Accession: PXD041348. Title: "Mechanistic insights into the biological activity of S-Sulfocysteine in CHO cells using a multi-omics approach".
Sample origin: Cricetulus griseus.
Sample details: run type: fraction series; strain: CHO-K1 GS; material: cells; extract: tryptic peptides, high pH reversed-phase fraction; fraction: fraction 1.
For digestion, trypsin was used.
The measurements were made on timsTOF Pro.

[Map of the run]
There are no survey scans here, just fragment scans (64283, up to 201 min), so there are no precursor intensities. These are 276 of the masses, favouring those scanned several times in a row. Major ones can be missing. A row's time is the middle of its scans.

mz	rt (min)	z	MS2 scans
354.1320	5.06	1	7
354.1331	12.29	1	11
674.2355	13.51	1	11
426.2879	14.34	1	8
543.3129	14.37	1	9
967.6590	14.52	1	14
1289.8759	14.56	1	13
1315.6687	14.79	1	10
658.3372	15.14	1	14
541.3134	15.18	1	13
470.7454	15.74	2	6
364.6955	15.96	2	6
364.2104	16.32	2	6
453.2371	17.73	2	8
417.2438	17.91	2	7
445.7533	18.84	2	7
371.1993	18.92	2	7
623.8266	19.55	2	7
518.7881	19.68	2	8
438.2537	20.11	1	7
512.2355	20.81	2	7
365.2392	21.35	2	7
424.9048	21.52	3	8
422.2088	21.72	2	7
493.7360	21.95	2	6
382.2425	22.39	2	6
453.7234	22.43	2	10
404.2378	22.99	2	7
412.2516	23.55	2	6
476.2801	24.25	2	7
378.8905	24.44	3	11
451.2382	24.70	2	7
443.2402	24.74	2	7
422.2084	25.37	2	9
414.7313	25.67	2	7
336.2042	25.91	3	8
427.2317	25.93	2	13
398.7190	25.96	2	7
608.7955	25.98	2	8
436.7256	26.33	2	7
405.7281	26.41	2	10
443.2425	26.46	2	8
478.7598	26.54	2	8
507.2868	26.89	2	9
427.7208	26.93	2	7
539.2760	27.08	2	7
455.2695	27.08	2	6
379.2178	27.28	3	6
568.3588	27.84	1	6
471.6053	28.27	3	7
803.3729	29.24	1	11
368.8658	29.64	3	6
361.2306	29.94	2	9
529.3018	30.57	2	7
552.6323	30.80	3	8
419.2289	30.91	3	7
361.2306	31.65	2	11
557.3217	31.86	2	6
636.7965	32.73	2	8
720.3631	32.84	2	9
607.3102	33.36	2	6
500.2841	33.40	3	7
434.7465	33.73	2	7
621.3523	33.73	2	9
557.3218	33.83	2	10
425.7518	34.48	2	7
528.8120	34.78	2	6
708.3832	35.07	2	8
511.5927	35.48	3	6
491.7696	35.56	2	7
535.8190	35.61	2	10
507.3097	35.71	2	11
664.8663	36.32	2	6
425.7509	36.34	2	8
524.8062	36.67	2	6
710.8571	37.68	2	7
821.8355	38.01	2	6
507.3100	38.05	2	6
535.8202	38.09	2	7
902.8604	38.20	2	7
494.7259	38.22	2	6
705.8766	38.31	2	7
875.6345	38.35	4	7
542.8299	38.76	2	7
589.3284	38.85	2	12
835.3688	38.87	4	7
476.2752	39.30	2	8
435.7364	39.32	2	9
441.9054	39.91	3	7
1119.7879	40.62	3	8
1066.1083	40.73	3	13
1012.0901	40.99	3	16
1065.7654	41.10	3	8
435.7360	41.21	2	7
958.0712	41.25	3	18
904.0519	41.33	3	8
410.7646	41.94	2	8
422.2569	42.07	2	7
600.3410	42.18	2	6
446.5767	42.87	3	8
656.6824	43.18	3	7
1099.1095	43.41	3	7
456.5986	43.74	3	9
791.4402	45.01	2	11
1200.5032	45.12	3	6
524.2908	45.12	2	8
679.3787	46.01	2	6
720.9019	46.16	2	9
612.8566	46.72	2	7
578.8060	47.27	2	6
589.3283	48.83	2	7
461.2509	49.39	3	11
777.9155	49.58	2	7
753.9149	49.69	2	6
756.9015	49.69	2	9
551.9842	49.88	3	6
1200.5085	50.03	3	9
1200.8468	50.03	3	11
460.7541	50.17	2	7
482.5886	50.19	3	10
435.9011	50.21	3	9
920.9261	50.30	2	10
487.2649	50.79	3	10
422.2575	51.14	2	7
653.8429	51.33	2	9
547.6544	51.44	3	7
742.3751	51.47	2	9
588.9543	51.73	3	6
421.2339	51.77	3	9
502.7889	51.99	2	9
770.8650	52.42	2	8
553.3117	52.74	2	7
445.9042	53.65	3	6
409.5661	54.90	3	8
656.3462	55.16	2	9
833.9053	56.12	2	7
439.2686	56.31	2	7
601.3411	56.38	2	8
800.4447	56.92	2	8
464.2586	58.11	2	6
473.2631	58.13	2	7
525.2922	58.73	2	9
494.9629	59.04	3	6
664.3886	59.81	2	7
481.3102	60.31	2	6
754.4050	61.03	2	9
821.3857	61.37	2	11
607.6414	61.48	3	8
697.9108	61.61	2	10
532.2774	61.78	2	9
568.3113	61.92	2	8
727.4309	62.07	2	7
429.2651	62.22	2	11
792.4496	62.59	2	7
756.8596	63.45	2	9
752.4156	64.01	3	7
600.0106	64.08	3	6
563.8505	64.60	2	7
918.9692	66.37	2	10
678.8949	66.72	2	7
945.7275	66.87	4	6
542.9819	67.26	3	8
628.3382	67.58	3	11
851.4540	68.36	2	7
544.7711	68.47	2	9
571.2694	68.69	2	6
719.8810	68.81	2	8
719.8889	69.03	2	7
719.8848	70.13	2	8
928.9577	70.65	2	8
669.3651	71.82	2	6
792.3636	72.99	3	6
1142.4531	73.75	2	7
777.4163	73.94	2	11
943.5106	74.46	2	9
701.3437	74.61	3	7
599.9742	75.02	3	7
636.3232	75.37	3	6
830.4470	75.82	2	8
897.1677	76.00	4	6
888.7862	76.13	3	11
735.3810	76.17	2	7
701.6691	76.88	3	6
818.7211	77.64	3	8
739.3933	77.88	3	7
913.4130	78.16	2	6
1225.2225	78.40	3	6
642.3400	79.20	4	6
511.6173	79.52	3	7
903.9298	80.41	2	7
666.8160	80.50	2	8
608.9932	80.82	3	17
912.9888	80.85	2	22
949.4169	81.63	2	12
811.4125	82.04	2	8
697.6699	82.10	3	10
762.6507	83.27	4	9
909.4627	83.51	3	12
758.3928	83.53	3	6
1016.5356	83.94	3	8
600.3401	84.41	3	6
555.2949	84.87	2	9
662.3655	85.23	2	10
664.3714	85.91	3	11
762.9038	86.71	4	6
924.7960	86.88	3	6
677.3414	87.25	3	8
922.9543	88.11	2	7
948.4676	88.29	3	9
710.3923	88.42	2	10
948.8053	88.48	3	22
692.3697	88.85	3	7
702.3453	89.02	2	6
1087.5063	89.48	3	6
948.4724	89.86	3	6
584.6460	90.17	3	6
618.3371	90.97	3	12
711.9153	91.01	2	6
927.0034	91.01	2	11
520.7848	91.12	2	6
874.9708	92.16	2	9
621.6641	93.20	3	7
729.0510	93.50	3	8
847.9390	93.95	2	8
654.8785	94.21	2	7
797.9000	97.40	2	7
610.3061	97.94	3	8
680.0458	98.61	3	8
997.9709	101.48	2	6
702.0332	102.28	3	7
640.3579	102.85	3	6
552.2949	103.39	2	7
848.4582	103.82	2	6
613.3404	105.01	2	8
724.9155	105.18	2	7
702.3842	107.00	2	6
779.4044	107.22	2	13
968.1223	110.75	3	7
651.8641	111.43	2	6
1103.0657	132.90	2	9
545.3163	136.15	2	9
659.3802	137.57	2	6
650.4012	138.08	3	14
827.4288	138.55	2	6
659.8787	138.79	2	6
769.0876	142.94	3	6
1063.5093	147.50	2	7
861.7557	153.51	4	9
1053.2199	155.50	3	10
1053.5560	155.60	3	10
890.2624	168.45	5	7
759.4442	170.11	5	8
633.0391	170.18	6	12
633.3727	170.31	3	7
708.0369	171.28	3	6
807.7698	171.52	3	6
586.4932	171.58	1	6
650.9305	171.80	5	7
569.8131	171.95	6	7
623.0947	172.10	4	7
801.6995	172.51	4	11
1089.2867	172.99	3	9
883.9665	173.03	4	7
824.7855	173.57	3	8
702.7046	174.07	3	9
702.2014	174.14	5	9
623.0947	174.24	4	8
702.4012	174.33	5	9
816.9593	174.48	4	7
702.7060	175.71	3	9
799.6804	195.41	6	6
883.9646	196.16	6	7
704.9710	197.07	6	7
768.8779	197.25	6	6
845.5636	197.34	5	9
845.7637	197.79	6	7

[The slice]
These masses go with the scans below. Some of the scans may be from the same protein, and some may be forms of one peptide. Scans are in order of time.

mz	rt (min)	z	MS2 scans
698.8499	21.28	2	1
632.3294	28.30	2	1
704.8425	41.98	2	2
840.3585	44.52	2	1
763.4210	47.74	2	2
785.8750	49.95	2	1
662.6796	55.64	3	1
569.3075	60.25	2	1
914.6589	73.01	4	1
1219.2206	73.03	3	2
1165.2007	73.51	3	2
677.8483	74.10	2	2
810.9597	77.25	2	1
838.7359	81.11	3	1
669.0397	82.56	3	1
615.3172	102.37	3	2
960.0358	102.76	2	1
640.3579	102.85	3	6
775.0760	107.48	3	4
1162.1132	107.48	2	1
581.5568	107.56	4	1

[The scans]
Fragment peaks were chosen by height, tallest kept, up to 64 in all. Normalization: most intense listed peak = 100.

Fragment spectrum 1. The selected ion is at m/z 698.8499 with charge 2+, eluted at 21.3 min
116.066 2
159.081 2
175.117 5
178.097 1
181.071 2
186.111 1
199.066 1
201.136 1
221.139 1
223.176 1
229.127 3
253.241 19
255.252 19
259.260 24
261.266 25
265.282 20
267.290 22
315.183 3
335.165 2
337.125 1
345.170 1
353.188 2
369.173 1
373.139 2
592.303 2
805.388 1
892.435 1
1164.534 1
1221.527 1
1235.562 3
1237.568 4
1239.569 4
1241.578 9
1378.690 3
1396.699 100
Assignments: y1 = 175.117; y6 = 592.303; b5 = 805.388; b6 = 892.435; y3-H2O = 315.183; precursor = 1396.699
Assignment: [TMTpro]-GQGEESATASR (fairly confident)
From: Ran GTPase-activating protein 1 (A0A8C2MHM4)

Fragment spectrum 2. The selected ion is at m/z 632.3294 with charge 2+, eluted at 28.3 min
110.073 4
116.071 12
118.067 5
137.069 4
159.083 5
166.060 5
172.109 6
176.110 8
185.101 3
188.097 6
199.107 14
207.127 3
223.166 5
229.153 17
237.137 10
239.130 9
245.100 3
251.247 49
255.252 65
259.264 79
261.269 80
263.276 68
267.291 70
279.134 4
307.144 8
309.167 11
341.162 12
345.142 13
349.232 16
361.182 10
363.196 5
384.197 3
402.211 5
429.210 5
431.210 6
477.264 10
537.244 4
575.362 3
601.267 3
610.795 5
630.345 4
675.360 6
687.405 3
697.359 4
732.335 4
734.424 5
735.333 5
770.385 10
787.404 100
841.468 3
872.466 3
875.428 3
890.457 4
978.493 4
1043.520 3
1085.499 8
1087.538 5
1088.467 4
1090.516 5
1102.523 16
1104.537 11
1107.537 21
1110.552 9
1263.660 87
Assignments: y8 = 787.404; b2 = 477.264; b4 = 675.360; b7 = 890.457; y8-NH3 = 770.385; precursor = 1263.660
Assignment: [TMTpro]-GDPTAGSAQR (fairly confident)
From: Probable ATP-dependent RNA helicase DDX46 (I79_003884, G3H160)

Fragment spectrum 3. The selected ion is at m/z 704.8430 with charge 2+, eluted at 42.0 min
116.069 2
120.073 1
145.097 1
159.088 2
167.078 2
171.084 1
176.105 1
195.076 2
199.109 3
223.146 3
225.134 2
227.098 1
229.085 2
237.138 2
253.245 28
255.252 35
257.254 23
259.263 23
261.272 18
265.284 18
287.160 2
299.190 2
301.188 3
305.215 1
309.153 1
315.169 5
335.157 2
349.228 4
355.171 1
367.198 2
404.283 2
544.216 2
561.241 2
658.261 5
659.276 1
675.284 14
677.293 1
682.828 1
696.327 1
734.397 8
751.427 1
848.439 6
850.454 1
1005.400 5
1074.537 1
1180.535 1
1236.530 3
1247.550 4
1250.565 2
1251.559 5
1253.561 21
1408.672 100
Assignments: y4 = 561.241; y5 = 675.284; y8 = 1005.400; b1 = 404.283; b4 = 734.397; b5 = 848.439; b7 = 1074.537; y4-NH3 = 544.216; y5-NH3 = 658.261; precursor-NH3^2+ = 696.327; precursor = 1408.672; cleaved tag = 305.215
Assignment: [TMTpro]-VTNDNPEC[Carbamidomethyl]R (fairly confident)
From: CCN family member 1 (A0A8C2MGV3)

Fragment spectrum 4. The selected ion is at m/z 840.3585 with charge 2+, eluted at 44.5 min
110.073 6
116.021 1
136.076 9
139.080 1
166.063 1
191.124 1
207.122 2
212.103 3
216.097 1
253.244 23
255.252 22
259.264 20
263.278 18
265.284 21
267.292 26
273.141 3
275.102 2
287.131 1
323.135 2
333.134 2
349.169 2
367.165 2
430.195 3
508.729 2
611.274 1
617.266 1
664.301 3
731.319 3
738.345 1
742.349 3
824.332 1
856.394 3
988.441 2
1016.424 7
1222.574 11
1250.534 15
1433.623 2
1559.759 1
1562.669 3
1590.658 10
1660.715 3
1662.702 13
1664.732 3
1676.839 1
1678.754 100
Assignments: y4 = 430.195; y6 = 664.301; y7 = 824.332; b3 = 742.349; b4 = 856.394; b5 = 1016.424; b7 = 1250.534; b9^2+ = 731.319; b10 = 1590.658; b7-NH3^2+ = 617.266; a10 = 1562.669; imm. H = 110.073; imm. Y = 136.076
Assignment: [TMTpro]-C[Carbamidomethyl]NYNC[Carbamidomethyl]PHPNEA (confident)
From: CCN family member 1 (A0A8C2MGV3)

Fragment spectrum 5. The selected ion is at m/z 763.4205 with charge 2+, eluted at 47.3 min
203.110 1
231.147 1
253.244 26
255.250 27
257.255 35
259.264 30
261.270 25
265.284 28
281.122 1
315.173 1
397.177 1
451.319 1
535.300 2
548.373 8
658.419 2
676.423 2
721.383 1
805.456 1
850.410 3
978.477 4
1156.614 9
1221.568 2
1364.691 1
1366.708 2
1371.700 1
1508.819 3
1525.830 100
Assignments: y1 = 451.319; y2 = 548.373; y3 = 676.423; b2 = 535.300; b4 = 721.383; b5 = 850.410; b6 = 978.477; y3-H2O = 658.419; precursor = 1525.830
Assignment: [TMTpro]-TEGEEQPK[TMTpro] (fairly confident)
From: Protein XRP2 (Rp2, G3IFQ5)

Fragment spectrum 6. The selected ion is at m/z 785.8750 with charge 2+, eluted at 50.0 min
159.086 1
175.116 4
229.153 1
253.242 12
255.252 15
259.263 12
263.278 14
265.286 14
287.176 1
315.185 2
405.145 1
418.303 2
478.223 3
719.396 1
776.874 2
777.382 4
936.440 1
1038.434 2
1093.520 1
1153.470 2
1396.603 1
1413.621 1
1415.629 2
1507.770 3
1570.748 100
Assignments: y1 = 175.116; y4 = 478.223; y10 = 1038.434; y11 = 1153.470; b1 = 418.303; b4 = 719.396; b8 = 1093.520; precursor-H2O^2+ = 776.874; precursor = 1570.748
Assignment: [TMTpro]-IDGETASDSESR (fairly confident)
From: Phosphatidate cytidylyltransferase (Cds2, A0A8C2MVR9)

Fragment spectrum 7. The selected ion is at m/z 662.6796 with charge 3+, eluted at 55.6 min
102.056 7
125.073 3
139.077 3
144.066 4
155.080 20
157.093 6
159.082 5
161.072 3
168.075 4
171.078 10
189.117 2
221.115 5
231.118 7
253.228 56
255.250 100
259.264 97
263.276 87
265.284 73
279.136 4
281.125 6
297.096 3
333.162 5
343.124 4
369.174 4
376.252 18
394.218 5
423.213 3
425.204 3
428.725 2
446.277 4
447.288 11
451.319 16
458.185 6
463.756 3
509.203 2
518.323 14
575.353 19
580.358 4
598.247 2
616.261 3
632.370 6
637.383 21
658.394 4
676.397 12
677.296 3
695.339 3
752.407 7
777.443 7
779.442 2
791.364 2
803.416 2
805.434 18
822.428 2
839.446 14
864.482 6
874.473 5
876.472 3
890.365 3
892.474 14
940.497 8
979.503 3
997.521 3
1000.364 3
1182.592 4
Assignments: y1 = 451.319; y2 = 580.358; y3 = 637.383; y4 = 752.407; y5 = 839.446; y6 = 940.497; y7 = 997.521; b1 = 376.252; b2 = 447.288; b3 = 518.323; b4 = 575.353; b5 = 676.397; b6 = 805.434; b7 = 892.474; y5-NH3 = 822.428; y7-H2O = 979.503; b5-H2O = 658.394; b7-H2O = 874.473; a6 = 777.443; int(PGTSD) = 458.185; imm. E = 102.056
Assignment: [TMTpro]-AAAGTESPGTSDGEK[TMTpro] (confident)
From: ubiquitinyl hydrolase 1 (I79_013612, G3HRY7)

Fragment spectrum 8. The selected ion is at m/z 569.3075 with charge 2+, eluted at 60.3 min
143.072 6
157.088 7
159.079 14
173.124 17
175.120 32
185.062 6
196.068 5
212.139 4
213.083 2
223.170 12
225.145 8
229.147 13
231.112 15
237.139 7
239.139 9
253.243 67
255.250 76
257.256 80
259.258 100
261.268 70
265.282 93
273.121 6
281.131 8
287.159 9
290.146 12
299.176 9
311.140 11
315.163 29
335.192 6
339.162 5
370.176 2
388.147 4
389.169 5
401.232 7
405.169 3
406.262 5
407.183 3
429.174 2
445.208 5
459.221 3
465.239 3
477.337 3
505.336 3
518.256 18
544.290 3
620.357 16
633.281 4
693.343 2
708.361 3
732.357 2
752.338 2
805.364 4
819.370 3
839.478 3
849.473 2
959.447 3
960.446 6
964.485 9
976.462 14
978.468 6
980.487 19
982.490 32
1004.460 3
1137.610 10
Assignments: y1 = 175.120; y2 = 290.146; y3 = 405.169; y4 = 518.256; y5 = 633.281; y6 = 732.357; b1 = 406.262; b2 = 505.336; b3 = 620.357; y2-NH3 = 273.121; y3-NH3 = 388.147; a2 = 477.337; precursor = 1137.610
Assignment: [TMTpro]-TVDIDDR (fairly confident)
From: Basigin (BSG, Q99PA3)

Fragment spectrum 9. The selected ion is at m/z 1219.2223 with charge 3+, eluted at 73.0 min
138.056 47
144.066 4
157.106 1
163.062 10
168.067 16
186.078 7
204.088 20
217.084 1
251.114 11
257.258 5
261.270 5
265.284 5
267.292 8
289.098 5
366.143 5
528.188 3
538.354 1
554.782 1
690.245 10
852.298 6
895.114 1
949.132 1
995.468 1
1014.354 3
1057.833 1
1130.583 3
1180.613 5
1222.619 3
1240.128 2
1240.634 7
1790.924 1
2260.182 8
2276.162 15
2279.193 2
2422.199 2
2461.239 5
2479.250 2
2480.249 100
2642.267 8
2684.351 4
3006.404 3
Assignments: no ion series assigned
Assignment: unidentified

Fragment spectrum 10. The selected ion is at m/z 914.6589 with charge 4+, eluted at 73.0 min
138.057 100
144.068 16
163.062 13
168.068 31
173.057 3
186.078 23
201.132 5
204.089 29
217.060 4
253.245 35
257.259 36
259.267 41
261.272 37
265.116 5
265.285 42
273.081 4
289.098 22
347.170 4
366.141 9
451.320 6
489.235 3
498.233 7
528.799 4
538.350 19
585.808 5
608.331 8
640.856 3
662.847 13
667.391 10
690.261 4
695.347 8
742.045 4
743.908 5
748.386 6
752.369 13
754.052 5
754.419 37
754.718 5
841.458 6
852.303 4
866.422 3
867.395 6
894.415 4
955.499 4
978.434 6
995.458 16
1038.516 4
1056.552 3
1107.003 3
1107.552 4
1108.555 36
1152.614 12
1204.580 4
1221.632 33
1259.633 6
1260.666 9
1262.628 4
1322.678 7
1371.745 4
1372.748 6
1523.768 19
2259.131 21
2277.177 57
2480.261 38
Assignments: y1 = 451.320; y2 = 538.350; y3 = 667.391; y4 = 754.419; y5 = 841.458; y6 = 955.499; y7 = 1056.552; b3 = 608.331; b4 = 695.347; b5 = 752.369; b6 = 867.395; b7 = 995.458; b8 = 1108.555; b9 = 1221.632; b10 = 1322.678; b12 = 1523.768; y8-NH3 = 1152.614; b7-NH3 = 978.434; b9-NH3 = 1204.580; oxonium HexNAc fragment = 138.057; oxonium HexNAc fragment = 144.068; oxonium HexNAc-2H2O = 168.068; oxonium HexNAc-H2O = 186.078; oxonium HexNAc = 204.089; oxonium HexHexNAc = 366.141; Y0 = 2277.177; Y1 = 2480.261; int(GD) = 173.057
Assignment: [TMTpro]-TSDSGDQLITNSSESK[TMTpro] with an N-glycan of about 1378 Da, composition not settled (fairly confident)
From: Basigin (BSG, Q99PA3)

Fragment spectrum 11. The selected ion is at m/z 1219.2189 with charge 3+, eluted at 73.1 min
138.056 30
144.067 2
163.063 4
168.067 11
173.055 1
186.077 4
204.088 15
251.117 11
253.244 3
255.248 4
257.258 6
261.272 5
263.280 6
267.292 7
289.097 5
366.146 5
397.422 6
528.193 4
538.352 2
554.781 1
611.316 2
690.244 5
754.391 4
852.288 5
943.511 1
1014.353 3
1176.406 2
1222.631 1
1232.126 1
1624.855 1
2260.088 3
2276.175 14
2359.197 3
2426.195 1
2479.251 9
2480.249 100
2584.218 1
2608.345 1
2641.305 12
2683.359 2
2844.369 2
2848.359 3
Assignments: no ion series assigned
Assignment: unassigned

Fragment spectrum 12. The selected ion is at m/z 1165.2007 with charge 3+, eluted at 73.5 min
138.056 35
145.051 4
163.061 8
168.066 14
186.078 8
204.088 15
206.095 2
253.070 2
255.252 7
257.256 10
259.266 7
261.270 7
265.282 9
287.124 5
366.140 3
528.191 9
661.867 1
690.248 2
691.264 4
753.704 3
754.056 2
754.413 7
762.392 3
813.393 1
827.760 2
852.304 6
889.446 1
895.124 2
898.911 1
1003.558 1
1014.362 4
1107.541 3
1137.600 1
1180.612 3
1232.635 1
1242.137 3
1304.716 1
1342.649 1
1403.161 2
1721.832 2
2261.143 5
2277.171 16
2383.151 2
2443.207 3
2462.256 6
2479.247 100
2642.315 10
Assignments: no ion series assigned
Assignment: unknown

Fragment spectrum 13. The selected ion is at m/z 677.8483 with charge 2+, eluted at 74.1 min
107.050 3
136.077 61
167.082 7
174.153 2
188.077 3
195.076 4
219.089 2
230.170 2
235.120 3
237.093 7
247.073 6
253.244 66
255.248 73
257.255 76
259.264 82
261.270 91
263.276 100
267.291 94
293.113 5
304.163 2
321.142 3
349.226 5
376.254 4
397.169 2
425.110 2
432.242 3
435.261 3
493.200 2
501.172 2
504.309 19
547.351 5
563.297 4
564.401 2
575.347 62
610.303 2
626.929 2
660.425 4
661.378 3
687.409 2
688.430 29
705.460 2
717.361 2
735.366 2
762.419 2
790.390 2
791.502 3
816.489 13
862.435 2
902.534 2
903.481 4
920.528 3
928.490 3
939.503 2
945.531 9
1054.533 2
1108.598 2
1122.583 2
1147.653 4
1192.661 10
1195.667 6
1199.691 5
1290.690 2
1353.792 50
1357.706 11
Assignments: b1 = 376.254; b2 = 504.309; b3 = 575.347; b4 = 688.430; b5 = 816.489; b6 = 945.531; b7 = 1108.598; a3 = 547.351; imm. Y = 136.077
Assignment: [TMTpro]-AQALQEYNN (confident)
From: Eukaryotic translation initiation factor 3 subunit H (Eif3h, A0A9J7GKU3)

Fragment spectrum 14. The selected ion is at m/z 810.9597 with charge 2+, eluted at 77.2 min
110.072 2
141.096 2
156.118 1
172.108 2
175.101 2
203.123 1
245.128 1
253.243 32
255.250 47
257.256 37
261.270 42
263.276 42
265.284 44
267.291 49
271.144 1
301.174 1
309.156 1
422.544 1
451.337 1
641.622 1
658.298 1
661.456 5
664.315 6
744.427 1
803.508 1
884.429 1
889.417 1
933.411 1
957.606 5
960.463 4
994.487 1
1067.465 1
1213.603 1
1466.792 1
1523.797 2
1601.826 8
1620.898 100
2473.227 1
Assignments: no ion series assigned
Assignment: no confident match

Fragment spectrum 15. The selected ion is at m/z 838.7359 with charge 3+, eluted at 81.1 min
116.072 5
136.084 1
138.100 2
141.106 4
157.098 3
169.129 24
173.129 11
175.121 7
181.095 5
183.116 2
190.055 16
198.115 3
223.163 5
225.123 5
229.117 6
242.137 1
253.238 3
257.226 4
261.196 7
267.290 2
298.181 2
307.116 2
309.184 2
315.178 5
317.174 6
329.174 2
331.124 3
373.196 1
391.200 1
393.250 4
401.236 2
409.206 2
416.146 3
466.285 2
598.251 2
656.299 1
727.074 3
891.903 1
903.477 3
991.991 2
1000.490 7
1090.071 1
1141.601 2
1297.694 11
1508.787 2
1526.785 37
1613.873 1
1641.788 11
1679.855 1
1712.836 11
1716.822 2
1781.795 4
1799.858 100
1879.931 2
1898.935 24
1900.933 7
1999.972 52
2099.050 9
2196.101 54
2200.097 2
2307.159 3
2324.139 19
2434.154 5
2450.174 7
Assignments: y1 = 175.121; y12 = 1141.601; y13 = 1297.694; y16 = 1526.785; y17 = 1641.788; y18 = 1712.836; y19 = 1799.858; y20 = 1898.935; y21 = 1999.972; y21^2+ = 1000.490; y22 = 2099.050; y23 = 2196.101; b1 = 190.055; b3 = 416.146; y21-NH3^2+ = 991.991; y24-H2O = 2307.159; b5-H2O = 598.251; int(SADG) = 331.124
Assignment: [Acetyl]-M[Oxidation]EPVTVSADGGDRPAAPSGLSASQR (confident)
From: Probable ATP-dependent RNA helicase DDX46 (I79_003884, G3H160)

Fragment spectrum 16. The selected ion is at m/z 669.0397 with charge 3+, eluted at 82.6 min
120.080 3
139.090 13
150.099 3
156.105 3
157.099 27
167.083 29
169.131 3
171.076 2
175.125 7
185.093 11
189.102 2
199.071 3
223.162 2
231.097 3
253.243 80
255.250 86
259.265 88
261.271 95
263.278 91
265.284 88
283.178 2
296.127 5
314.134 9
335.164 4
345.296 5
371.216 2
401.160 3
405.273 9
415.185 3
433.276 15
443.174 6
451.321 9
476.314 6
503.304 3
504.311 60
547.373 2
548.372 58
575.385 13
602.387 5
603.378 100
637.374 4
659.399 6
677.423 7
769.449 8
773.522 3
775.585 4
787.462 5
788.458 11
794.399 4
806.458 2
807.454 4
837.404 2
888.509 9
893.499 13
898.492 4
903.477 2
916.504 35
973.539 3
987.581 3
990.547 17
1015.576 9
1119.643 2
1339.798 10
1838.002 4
Assignments: y1 = 451.321; y2 = 548.372; y3 = 677.423; y4 = 806.458; y5 = 893.499; y6 = 990.547; b1 = 433.276; b2 = 504.311; b3 = 603.378; b5 = 787.462; b6 = 916.504; b7 = 1015.576; y3-H2O = 659.399; y4-H2O = 788.458; b5-H2O = 769.449; b6-H2O = 898.492; a1 = 405.273; a2 = 476.314; a3 = 575.385; a6 = 888.509; a7 = 987.581; int(PSE-H2O) = 296.127; int(PSE) = 314.134
Assignment: [TMTpro]-QAVPSEVPSEEPK[TMTpro] (confident)
From: Eukaryotic translation initiation factor 2A (Eif2a, A0A8C2MH21)

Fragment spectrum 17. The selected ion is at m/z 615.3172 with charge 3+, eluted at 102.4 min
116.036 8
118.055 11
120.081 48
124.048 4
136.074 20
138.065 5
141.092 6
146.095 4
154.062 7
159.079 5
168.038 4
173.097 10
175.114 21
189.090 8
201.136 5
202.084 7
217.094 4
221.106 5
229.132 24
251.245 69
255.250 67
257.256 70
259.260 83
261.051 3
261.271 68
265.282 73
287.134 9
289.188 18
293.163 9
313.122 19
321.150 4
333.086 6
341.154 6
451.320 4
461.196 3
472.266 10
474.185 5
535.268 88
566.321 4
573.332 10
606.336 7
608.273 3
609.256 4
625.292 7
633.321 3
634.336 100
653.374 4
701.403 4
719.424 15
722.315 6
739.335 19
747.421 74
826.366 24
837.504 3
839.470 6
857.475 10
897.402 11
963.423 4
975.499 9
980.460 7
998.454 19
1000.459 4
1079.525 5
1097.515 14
Assignments: y5 = 625.292; y6 = 739.335; y7 = 826.366; y8 = 897.402; y9 = 998.454; y10 = 1097.515; b2 = 535.268; b3 = 634.336; b4 = 747.421; y2-NH3 = 287.134; y4-NH3 = 461.196; y5-NH3 = 608.273; y6-NH3 = 722.315; a3 = 606.336; a4 = 719.424; imm. F = 120.081
Assignment: [TMTpro]-DDVIVTASNFSSER (confident)
From: GTP-binding protein 1 (Gtpbp1, A0A8C2MJ36)

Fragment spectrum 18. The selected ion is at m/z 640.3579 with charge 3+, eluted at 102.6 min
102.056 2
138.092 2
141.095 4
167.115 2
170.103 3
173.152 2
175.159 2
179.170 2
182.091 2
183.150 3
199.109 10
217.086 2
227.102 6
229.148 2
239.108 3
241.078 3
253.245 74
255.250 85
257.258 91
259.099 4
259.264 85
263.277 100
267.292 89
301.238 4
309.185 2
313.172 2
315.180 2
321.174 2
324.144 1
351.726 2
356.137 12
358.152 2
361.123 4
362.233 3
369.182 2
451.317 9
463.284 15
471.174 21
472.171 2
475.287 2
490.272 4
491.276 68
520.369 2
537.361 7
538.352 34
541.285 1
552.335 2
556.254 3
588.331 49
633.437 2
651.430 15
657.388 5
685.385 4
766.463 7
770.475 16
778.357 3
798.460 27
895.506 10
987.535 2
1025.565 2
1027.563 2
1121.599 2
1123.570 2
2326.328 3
Assignments: y1 = 451.317; y2 = 538.352; y3 = 651.430; y4 = 766.463; y7 = 1121.599; b1 = 362.233; b2 = 491.276; b3 = 588.331; b4 = 685.385; b5 = 798.460; b6 = 895.506; y3-H2O = 633.437; a2 = 463.284; a4 = 657.388; imm. E = 102.056
Assignment: [TMTpro]-GEPPLPEEDLSK[TMTpro] (confident)
From: Eukaryotic translation initiation factor 3 subunit H (Eif3h, A0A9J7GKU3)

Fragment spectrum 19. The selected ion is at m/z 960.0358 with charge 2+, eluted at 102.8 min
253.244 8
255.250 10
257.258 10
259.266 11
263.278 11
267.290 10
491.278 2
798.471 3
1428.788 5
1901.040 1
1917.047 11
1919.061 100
Assignments: y10 = 1428.788; b2 = 491.278; b5 = 798.471; precursor = 1919.061
Assignment: [TMTpro]-GEPPLPEEDLSK[TMTpro] (tentative)
From: Eukaryotic translation initiation factor 3 subunit H (Eif3h, A0A9J7GKU3), if the peptide is right

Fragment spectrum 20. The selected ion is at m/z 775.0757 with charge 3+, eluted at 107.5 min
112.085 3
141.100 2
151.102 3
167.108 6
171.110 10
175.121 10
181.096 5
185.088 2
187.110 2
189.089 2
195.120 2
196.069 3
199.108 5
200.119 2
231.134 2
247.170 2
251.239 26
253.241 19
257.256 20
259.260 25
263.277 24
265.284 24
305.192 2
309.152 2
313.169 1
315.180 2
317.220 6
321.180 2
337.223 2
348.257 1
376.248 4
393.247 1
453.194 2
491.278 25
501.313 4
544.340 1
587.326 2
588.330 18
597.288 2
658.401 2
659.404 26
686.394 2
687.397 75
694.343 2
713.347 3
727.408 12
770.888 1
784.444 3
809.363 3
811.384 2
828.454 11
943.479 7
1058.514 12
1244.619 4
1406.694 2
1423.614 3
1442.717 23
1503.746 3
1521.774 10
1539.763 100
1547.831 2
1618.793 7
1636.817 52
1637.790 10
Assignments: y1 = 175.121; y4 = 501.313; y6 = 727.408; y7 = 828.454; y8 = 943.479; y9 = 1058.514; y11 = 1244.619; y13 = 1442.717; y14 = 1539.763; y15 = 1636.817; b1 = 376.248; b2 = 491.278; b3 = 588.330; b4 = 687.397; b5 = 784.444; y13-NH3^2+ = 713.347; y15-H2O = 1618.793; a1 = 348.257; a4 = 659.404; int(PT-H2O) = 181.096; int(PT) = 199.108; int(PPTSVD) = 597.288; imm. R-NH3 = 112.085
Assignment: [TMTpro]-ADPVPPPTSVDDTPEVLNR (confident)
From: Phosphatidate cytidylyltransferase (Cds2, A0A8C2MVR9)

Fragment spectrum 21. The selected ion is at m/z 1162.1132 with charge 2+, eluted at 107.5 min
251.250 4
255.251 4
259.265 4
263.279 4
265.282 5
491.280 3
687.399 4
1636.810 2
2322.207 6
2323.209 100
The same neutral mass as scan 20, in a different charge state and at about the same time. Shared peaks include that scan's b2, b4 and y15.
Assignments: y15 = 1636.810; b2 = 491.280; b4 = 687.399; precursor = 2323.209
Assignment: [TMTpro]-ADPVPPPTSVDDTPEVLNR (tentative)
From: Phosphatidate cytidylyltransferase (Cds2, A0A8C2MVR9), if the peptide is right

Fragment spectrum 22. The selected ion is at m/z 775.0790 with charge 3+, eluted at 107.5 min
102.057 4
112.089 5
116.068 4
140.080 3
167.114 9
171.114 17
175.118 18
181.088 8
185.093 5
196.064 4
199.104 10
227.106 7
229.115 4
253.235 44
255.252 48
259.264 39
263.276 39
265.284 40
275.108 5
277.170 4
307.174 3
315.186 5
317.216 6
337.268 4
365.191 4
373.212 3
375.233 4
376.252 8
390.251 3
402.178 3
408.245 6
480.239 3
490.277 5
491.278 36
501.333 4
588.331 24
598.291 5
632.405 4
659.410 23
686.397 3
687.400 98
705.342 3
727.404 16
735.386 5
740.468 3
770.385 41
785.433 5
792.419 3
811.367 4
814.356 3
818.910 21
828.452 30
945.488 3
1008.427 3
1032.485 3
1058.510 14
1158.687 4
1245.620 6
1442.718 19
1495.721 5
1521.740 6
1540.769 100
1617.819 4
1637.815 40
Same precursor as scan 20 and at about the same time. Shared peaks include scan 20's b2, b3, b4, y1, y6, y7, y9 and y13.
Assignments: y1 = 175.118; y6 = 727.404; y7 = 828.452; y9 = 1058.510; y13 = 1442.718; y14^2+ = 770.385; y15^2+ = 818.910; b1 = 376.252; b2 = 491.278; b3 = 588.331; b4 = 687.400; y14-H2O = 1521.740
Assignment: [TMTpro]-ADPVPPPTSVDDTPEVLNR (confident)
From: Phosphatidate cytidylyltransferase (Cds2, A0A8C2MVR9)

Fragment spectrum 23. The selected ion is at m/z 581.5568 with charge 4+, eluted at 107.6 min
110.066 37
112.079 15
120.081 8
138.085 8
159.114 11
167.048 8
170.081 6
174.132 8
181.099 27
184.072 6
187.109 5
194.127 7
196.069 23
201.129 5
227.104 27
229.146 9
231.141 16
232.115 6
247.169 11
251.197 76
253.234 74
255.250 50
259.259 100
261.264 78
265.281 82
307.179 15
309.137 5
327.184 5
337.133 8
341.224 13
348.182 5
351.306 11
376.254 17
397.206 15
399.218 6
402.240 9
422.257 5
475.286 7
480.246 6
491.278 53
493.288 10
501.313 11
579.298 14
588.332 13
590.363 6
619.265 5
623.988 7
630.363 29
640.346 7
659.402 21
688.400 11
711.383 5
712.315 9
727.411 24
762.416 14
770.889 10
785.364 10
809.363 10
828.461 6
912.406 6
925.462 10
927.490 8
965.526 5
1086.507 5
Same neutral mass as scan 20, at another charge and at about the same time. The peaks in common include scan 20's b1, b2, b3, y4, y6 and y7.
Assignments: y3 = 402.240; y4 = 501.313; y5 = 630.363; y6 = 727.411; y7 = 828.461; y10^2+ = 579.298; b1 = 376.254; b2 = 491.278; b3 = 588.332; y8-H2O = 925.462
Assignment: [TMTpro]-ADPVPPPTSVDDTPEVLNR (confident)
From: Phosphatidate cytidylyltransferase (Cds2, A0A8C2MVR9)

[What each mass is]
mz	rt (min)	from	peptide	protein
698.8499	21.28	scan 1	[TMTpro]-GQGEESATASR	Ran GTPase-activating protein 1 (A0A8C2MHM4)
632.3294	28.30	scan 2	[TMTpro]-GDPTAGSAQR	Probable ATP-dependent RNA helicase DDX46 (G3H160)
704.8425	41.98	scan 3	[TMTpro]-VTNDNPEC[Carbamidomethyl]R	CCN family member 1 (A0A8C2MGV3)
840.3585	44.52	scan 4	[TMTpro]-C[Carbamidomethyl]NYNC[Carbamidomethyl]PHPNEA	CCN family member 1 (A0A8C2MGV3)
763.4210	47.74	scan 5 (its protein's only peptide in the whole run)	[TMTpro]-TEGEEQPK[TMTpro]	Rp2 (rests on one peptide)
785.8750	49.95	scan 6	[TMTpro]-IDGETASDSESR	Cds2
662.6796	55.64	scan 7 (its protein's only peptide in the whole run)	[TMTpro]-AAAGTESPGTSDGEK[TMTpro]	ubiquitinyl hydrolase 1 (G3HRY7) (rests on one peptide)
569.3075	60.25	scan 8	[TMTpro]-TVDIDDR	BSG
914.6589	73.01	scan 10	[TMTpro]-TSDSGDQLITNSSESK[TMTpro] plus an N-glycan near 1378 Da; its composition is open	BSG
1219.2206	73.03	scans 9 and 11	not assigned	-
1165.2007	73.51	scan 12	not assigned	-
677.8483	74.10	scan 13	[TMTpro]-AQALQEYNN	Eif3h
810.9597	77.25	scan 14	not assigned	-
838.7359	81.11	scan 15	[Acetyl]-M[Oxidation]EPVTVSADGGDRPAAPSGLSASQR	Probable ATP-dependent RNA helicase DDX46 (G3H160)
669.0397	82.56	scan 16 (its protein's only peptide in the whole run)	[TMTpro]-QAVPSEVPSEEPK[TMTpro]	Eif2a (rests on one peptide)
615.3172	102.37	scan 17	[TMTpro]-DDVIVTASNFSSER	Gtpbp1
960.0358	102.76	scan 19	[TMTpro]-GEPPLPEEDLSK[TMTpro] (uncertain)	Eif3h, if the peptide is right
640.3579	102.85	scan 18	[TMTpro]-GEPPLPEEDLSK[TMTpro]	Eif3h
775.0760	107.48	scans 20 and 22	[TMTpro]-ADPVPPPTSVDDTPEVLNR	Cds2
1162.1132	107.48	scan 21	[TMTpro]-ADPVPPPTSVDDTPEVLNR (uncertain)	Cds2, if the peptide is right
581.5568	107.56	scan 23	[TMTpro]-ADPVPPPTSVDDTPEVLNR	Cds2

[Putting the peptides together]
- Scans 2 and 15: 2 peptides of Probable ATP-dependent RNA helicase DDX46 (I79_003884, G3H160). These scans cover residues 1-25 and 135-144 of its 1172 residues.
- Scans 3 and 4: 2 peptides of CCN family member 1 (A0A8C2MGV3). These scans cover residues 379-387 and 483-493 of its 509 residues.
- Scans 6, 20, 22 and 23: 2 peptides of Phosphatidate cytidylyltransferase (Cds2, A0A8C2MVR9). These scans cover residues 26-56 of its 444 residues. Scan 21 may belong here too.
- Scans 8 and 10: 2 peptides of Basigin (BSG, Q99PA3). These scans cover residues 54-60 and 122-137 of its 249 residues.
- Scans 13 and 18: 2 peptides of Eukaryotic translation initiation factor 3 subunit H (Eif3h, A0A9J7GKU3). These scans cover residues 292-303 and 344-352 of its 352 residues. Scan 19 may belong here too.